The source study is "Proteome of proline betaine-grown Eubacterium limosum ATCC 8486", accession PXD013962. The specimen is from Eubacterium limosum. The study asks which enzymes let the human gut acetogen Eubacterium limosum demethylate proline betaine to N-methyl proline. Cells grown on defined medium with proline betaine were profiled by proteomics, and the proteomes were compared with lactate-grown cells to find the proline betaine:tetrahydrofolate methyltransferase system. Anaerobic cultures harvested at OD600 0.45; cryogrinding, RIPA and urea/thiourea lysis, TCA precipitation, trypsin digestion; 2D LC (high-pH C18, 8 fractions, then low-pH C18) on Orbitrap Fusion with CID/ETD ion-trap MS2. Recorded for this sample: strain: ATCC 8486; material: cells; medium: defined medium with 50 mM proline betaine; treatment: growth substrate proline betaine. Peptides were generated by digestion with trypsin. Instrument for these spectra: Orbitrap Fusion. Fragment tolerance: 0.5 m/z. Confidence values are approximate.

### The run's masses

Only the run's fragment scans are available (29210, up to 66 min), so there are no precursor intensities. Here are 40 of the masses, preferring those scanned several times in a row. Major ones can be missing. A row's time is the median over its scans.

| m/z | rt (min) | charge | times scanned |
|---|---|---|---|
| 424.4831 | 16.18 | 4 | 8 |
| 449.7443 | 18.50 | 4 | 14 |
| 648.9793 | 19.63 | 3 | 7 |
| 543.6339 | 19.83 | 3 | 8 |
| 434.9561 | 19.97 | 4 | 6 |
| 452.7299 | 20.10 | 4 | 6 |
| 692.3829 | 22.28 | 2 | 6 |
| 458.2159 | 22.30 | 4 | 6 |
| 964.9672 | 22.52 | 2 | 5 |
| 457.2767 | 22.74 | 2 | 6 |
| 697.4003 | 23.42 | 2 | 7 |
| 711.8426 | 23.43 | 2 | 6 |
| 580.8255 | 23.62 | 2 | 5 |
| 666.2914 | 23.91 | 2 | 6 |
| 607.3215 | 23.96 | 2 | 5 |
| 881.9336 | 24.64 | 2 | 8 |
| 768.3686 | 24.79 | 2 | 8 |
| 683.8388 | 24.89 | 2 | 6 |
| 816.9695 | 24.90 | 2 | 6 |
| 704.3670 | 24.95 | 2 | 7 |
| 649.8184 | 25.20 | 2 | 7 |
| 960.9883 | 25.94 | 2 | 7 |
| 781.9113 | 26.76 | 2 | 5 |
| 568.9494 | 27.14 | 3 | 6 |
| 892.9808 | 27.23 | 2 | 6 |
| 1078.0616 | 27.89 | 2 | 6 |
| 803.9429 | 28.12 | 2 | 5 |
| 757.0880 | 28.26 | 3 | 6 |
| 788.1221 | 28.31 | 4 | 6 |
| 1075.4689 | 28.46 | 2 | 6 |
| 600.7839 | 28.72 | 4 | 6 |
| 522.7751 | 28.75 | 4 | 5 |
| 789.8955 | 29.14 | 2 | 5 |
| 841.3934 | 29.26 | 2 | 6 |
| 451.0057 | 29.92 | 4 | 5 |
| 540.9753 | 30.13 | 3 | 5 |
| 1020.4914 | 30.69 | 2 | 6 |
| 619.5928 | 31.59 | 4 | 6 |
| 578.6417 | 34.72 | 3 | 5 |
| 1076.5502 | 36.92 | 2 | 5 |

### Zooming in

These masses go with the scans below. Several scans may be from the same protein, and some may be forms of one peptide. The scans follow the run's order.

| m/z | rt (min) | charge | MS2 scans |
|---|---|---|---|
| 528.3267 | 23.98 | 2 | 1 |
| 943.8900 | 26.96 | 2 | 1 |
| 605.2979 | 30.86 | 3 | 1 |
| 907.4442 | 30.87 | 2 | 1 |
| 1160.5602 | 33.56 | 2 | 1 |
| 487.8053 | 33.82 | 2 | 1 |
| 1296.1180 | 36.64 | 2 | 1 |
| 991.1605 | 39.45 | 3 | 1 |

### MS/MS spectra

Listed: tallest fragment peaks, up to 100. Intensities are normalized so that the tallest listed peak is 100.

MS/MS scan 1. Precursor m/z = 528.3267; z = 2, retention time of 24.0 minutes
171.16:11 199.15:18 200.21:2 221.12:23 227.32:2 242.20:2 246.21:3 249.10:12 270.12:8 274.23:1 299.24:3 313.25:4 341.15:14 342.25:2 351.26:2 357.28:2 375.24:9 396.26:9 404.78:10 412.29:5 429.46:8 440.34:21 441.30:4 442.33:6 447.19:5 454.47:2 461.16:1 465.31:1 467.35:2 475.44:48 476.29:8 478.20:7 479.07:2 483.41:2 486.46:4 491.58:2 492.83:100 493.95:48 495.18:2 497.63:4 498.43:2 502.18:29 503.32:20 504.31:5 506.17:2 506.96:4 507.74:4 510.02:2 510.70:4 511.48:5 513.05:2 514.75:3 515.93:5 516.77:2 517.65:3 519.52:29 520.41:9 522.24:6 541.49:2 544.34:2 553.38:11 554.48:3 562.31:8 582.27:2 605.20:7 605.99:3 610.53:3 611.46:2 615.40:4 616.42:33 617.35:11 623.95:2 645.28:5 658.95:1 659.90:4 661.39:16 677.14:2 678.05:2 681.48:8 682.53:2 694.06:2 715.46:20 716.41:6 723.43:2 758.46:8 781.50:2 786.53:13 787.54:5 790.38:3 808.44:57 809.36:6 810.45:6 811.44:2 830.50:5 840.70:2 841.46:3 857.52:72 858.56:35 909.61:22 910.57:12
Rank 1: VVAAVIQEVK 0.99
Source protein: Aryl-sulfate sulfotransferase (B2M23_02440, A0AAC9QRS9)
Peak annotations: y2+ 246.21 | y3+ 375.24 | y4+ 503.32 | y5+ 616.42 | y6+ 715.46 | y7+ 786.53 | y8+ 857.52 | b2+ 199.15 | b3+ 270.12 | b4+ 341.15 | b5+ 440.34 | b6+ 553.38 | b7+ 681.48 | b8+ 810.45 | b9+ 909.61 | a2+ 171.16 | a3+ 242.20 | a4+ 313.25 | a5+ 412.29 | prec-H2O++ 519.52 | b5+ isotope 441.30 | y4+ isotope 504.31 | b6+ isotope 554.48 | y5+ isotope 617.35 | b7+ isotope 682.53 | y6+ isotope 716.41 | y7+ isotope 787.54 | b8+ isotope 811.44 | y8+ isotope 858.56 | b9+ isotope 910.57

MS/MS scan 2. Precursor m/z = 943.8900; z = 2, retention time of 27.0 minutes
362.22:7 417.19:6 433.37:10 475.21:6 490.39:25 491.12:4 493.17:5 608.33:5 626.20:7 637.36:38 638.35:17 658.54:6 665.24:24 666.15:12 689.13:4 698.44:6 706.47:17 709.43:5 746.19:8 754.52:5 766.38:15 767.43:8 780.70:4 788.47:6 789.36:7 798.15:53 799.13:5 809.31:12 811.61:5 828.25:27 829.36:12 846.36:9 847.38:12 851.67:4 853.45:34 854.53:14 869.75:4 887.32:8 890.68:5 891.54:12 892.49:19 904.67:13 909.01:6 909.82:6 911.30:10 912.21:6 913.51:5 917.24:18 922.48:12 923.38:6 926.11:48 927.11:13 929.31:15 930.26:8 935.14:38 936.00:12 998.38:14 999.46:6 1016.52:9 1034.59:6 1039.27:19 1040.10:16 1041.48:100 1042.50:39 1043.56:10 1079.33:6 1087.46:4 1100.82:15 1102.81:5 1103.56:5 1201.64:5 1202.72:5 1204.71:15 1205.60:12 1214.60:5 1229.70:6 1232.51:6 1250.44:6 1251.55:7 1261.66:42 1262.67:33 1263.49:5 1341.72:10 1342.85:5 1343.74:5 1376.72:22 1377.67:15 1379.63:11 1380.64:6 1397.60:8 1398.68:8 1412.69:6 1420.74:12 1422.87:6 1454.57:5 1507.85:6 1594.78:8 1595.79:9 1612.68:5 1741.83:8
Rank 1: EYSMDGYTSSEFGSAQK 0.99
Source protein: Aryl-sulfate sulfotransferase (B2M23_02440, A0AAC9QRS9)
Peak annotations: y4+ 433.37 | y5+ 490.39 | y6+ 637.36 | y7+ 766.38 | y8+ 853.45 | y10+ 1041.48 | y11+ 1204.71 | y12+ 1261.66 | y13+ 1376.72 | y14+ 1507.85 | y14++ 754.52 | y15+ 1594.78 | y15++ 798.15 | b5+ 626.20 | b7+ 846.36 | b9+ 1034.59 | b11+ 1250.44 | b12+ 1397.60 | b13+ 1454.57 | b15+ 1612.68 | y9-H2O+ 922.48 | b3-H2O+ 362.22 | b4-H2O+ 493.17 | b5-H2O+ 608.33 | b6-H2O+ 665.24 | b7-H2O+ 828.25 | b8-H2O+ 929.31 | b9-H2O+ 1016.52 | b10-H2O+ 1103.56 | b11-H2O+ 1232.51 | b12-H2O+ 1379.63 | prec-H2O++ 935.14 | y6+ isotope 638.35 | b6-H2O+ isotope 666.15 | y7+ isotope 767.43 | b7-H2O+ isotope 829.36 | y8+ isotope 854.53 | b8-H2O+ isotope 930.26 | y10+ isotope 1042.50 | y11+ isotope 1205.60 | y12+ isotope 1262.67 | y13+ isotope 1377.67 | b12-H2O+ isotope 1380.64 | b12+ isotope 1398.68

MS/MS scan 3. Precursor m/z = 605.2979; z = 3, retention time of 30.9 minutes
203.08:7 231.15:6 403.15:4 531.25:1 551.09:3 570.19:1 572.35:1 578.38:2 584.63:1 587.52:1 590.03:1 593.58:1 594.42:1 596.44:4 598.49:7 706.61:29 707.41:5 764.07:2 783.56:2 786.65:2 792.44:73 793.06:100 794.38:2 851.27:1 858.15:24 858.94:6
Rank 1: VMGDPVDGHDFVLLGDK 0.90
Source protein: Aryl-sulfate sulfotransferase (B2M23_02440, A0AAC9QRS9)
Peak annotations: y10++ 551.09 | y13++ 706.61 | y14++ 764.07 | y15++ 792.44 | y16++ 858.15 | b2+ 231.15 | b4+ 403.15 | a2+ 203.08

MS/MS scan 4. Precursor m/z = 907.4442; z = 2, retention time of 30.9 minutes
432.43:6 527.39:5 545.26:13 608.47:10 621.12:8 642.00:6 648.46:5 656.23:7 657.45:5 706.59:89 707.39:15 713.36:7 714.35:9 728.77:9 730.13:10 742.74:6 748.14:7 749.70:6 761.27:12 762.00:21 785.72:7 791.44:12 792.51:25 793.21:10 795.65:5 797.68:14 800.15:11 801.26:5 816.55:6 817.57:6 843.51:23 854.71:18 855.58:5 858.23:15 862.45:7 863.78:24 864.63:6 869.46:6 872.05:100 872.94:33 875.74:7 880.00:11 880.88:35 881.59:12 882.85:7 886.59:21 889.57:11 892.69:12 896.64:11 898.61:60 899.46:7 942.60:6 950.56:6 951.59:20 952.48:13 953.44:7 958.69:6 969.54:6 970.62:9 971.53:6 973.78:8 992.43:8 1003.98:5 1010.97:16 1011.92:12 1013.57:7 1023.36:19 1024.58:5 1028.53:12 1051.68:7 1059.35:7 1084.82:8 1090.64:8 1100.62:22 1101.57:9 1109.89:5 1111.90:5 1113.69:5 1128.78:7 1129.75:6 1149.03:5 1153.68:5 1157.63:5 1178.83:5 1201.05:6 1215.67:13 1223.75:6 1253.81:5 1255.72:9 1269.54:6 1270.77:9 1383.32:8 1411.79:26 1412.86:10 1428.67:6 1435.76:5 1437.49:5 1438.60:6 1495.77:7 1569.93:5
The same neutral mass as scan 3, at another charge and at about the same time. Recurring here: that scan's y13++, y15++ and y16++.
Rank 1: VMGDPVDGHDFVLLGDK 0.99
Source protein: Aryl-sulfate sulfotransferase (B2M23_02440, A0AAC9QRS9)
Peak annotations: y4+ 432.43 | y5+ 545.26 | y7+ 791.44 | y10+ 1100.62 | y11+ 1215.67 | y11++ 608.47 | y13+ 1411.79 | y13++ 706.59 | y15++ 792.51 | y16++ 858.23 | b7+ 714.35 | b10+ 1023.36 | b12+ 1269.54 | b14+ 1495.77 | y5-H2O+ 527.39 | prec-H2O++ 898.61 | y10+ isotope 1101.57 | y13+ isotope 1412.86

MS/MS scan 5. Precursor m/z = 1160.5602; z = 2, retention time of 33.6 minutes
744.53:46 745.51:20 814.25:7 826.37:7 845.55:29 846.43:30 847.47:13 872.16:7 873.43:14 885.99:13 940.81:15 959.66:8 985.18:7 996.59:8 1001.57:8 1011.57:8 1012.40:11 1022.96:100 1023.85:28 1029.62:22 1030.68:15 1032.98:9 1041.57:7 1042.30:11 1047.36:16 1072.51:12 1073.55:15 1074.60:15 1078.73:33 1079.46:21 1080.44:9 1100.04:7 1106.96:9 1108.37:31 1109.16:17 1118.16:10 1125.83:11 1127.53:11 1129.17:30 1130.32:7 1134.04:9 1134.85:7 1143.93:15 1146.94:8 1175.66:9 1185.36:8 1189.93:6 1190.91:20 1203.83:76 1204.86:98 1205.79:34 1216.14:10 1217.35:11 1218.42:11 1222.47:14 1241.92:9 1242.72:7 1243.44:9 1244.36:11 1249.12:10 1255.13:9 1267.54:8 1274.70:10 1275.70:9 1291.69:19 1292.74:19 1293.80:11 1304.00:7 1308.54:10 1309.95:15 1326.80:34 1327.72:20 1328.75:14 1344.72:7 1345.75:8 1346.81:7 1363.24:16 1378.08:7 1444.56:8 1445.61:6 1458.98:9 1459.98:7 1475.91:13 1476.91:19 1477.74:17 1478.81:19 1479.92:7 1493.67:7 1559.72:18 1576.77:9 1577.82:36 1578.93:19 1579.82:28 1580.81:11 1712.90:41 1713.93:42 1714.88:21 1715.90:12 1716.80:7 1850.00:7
Rank 1: LDQN[+0.9840]GNVTWYVALTPEQADGK 0.40; LDQNGN[+0.9840]VTWYVALTPEQADGK 0.30
Source protein: Aryl-sulfate sulfotransferase (B2M23_02440, A0AAC9QRS9), if the peptide is right
Peak annotations for the leading candidate: y7+ 744.53 | y8+ 845.55 | y14+ 1578.93 | b13+ 1475.91 | b14+ 1576.77 | b8-NH3+ 826.37 | b10-NH3+ 1175.66 | b11-NH3+ 1274.70 | b12-H2O+ 1344.72 | b12-NH3+ 1345.75 | a9+ 1001.57 | b9+ or y10+ 1029.62 | b11+ or y12+ 1291.69 | y7+ isotope 745.51 | b11-NH3+ isotope 1275.70 | b12-NH3+ isotope 1346.81

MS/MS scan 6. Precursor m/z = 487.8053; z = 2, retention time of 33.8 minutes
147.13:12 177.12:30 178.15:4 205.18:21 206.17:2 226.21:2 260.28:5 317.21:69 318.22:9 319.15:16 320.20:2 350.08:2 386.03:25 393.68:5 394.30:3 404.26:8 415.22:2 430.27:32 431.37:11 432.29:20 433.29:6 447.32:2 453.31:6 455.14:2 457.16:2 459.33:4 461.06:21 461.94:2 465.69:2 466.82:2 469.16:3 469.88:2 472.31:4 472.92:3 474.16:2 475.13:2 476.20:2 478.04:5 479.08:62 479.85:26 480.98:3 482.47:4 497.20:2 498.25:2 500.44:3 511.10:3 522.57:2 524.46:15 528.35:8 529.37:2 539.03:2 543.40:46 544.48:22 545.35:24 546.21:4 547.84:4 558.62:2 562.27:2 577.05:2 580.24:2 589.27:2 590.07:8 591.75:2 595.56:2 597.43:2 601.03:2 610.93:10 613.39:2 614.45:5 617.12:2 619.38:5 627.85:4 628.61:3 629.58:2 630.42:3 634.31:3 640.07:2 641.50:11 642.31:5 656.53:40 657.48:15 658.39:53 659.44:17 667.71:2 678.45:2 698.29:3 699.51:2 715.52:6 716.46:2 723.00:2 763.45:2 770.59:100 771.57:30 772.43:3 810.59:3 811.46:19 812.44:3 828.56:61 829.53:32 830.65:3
Rank 1: GFNLLLGIK 0.99
Source protein: D-aminoacyl-tRNA deacylase (dtd, A0AAC9W338)
Peak annotations: y1+ 147.13 | y2+ 260.28 | y3+ 317.21 | y4+ 430.27 | y5+ 543.40 | y6+ 656.53 | y7+ 770.59 | y7++ 386.03 | b2+ 205.18 | b3+ 319.15 | b4+ 432.29 | b5+ 545.35 | b6+ 658.39 | b7+ 715.52 | b8+ 828.56 | b4-NH3+ 415.22 | b5-NH3+ 528.35 | b8-H2O+ 810.59 | b8-NH3+ 811.46 | a2+ 177.12 | a4+ 404.26 | a6+ 630.42 | prec-H2O++ 479.08 | y4+ isotope 431.37 | b4+ isotope 433.29 | b5-NH3+ isotope 529.37 | y5+ isotope 544.48 | b5+ isotope 546.21 | y6+ isotope 657.48 | b6+ isotope 659.44 | b7+ isotope 716.46 | y7+ isotope 771.57 | b8-NH3+ isotope 812.44 | b8+ isotope 829.53

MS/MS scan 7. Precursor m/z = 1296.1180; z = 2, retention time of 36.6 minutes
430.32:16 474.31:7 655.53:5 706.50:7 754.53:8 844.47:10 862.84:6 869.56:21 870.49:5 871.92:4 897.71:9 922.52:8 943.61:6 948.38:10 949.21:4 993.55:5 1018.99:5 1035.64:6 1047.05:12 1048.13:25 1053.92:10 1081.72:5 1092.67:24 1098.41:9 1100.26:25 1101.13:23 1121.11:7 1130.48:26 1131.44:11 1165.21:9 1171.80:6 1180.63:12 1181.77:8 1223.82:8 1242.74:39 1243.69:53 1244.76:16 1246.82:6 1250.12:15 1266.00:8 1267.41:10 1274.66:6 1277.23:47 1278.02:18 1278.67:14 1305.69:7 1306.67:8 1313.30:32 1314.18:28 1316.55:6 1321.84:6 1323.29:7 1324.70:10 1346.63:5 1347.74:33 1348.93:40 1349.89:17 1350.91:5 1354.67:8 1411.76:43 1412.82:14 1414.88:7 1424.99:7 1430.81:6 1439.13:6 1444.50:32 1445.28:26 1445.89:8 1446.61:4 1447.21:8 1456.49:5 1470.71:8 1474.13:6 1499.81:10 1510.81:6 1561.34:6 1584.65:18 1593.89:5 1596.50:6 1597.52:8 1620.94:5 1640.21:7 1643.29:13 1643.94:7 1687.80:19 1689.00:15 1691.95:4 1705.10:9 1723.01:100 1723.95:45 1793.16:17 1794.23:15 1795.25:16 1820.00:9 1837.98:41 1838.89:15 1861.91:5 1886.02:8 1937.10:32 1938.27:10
Rank 1: YSYQIVDPDVSTMGLTDYLPGTR 0.99
Source protein: Aryl-sulfate sulfotransferase (B2M23_02440, A0AAC9QRS9)
Peak annotations: y4+ 430.32 | y6+ 706.50 | y8+ 922.52 | y9+ 1035.64 | y10+ 1092.67 | y11+ 1223.82 | y12+ 1324.70 | y13+ 1411.76 | y14+ 1510.81 | y16+ 1723.01 | y17+ 1837.98 | y18+ 1937.10 | b5+ 655.53 | b6+ 754.53 | b7+ 869.56 | b9+ 1081.72 | b10+ 1180.63 | b13+ 1499.81 | b17+ 1886.02 | y12-H2O+ 1306.67 | y17-H2O+ 1820.00 | b7+ isotope 870.49 | b10+ isotope 1181.77 | y13+ isotope 1412.82 | y16+ isotope 1723.95 | y17+ isotope 1838.89 | y18+ isotope 1938.27

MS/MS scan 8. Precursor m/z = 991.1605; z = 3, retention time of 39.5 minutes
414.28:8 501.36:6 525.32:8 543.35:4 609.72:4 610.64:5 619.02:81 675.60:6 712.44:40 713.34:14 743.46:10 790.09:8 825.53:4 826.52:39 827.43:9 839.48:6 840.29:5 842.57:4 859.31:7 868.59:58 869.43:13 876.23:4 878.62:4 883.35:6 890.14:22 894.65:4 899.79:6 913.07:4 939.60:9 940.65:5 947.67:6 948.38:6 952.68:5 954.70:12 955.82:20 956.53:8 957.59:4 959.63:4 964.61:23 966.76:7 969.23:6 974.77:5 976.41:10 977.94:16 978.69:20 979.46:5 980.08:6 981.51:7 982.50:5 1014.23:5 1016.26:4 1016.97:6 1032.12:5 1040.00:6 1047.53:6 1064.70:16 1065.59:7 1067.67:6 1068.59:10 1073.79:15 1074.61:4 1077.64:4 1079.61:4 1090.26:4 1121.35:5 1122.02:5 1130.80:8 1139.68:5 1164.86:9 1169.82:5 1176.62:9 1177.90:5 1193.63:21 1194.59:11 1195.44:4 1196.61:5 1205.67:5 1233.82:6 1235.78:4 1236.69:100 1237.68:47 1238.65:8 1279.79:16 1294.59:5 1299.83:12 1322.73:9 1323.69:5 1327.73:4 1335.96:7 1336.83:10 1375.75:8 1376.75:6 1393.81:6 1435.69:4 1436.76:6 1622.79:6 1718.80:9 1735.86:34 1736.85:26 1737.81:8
Rank 1: NWITESYVAETVDNIPAELNPNPLGSK 0.99
Source protein: Aryl-sulfate sulfotransferase (B2M23_02440, A0AAC9QRS9)
Peak annotations: y5+ 501.36 | y7+ 712.44 | y8+ 826.52 | y9+ 939.60 | y10+ 1068.59 | y11+ 1139.68 | y12+ 1236.69 | y12++ 619.02 | y13++ 675.60 | y15++ 790.09 | y16++ 839.48 | y17++ 890.14 | y18++ 954.70 | y22++ 1164.86 | y24++ 1279.79 | b3+ 414.28 | b10+ 1193.63 | b11+ 1294.59 | b12+ 1393.81 | b14+ 1622.79 | b15+ 1735.86 | b15++ 868.59 | b17++ 952.68 | b19++ 1073.79 | b20++ 1130.80 | b8-NH3+ 976.41 | b9-NH3+ 1047.53 | b10-NH3+ 1176.62 | b12-H2O+ 1375.75 | b15-NH3+ 1718.80 | b19-H2O++ or b9+ 1064.70 | y8+ isotope 827.43 | y9+ isotope 940.65 | b10+ isotope 1194.59 | y12+ isotope 1237.68 | b15+ isotope 1736.85

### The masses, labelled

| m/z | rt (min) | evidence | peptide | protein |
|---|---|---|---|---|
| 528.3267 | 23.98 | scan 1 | VVAAVIQEVK | Aryl-sulfate sulfotransferase (A0AAC9QRS9) |
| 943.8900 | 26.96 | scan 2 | EYSMDGYTSSEFGSAQK | Aryl-sulfate sulfotransferase (A0AAC9QRS9) |
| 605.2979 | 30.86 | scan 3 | VMGDPVDGHDFVLLGDK | Aryl-sulfate sulfotransferase (A0AAC9QRS9) |
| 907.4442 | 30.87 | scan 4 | VMGDPVDGHDFVLLGDK | Aryl-sulfate sulfotransferase (A0AAC9QRS9) |
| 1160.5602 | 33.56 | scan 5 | LDQN[+0.9840]GNVTWYVALTPEQADGK (only a guess) | Aryl-sulfate sulfotransferase (A0AAC9QRS9), if the peptide is right |
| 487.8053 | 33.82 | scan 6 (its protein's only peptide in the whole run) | GFNLLLGIK | dtd (rests on one peptide) |
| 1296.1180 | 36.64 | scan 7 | YSYQIVDPDVSTMGLTDYLPGTR | Aryl-sulfate sulfotransferase (A0AAC9QRS9) |
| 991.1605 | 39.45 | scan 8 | NWITESYVAETVDNIPAELNPNPLGSK | Aryl-sulfate sulfotransferase (A0AAC9QRS9) |

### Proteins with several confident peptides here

- Scans 1, 2, 3, 4, 7 and 8: 5 peptides of Aryl-sulfate sulfotransferase (B2M23_02440, A0AAC9QRS9). These scans cover residues 197-219, 250-303 and 438-454 of its 509 residues. Scan 5 may belong here too.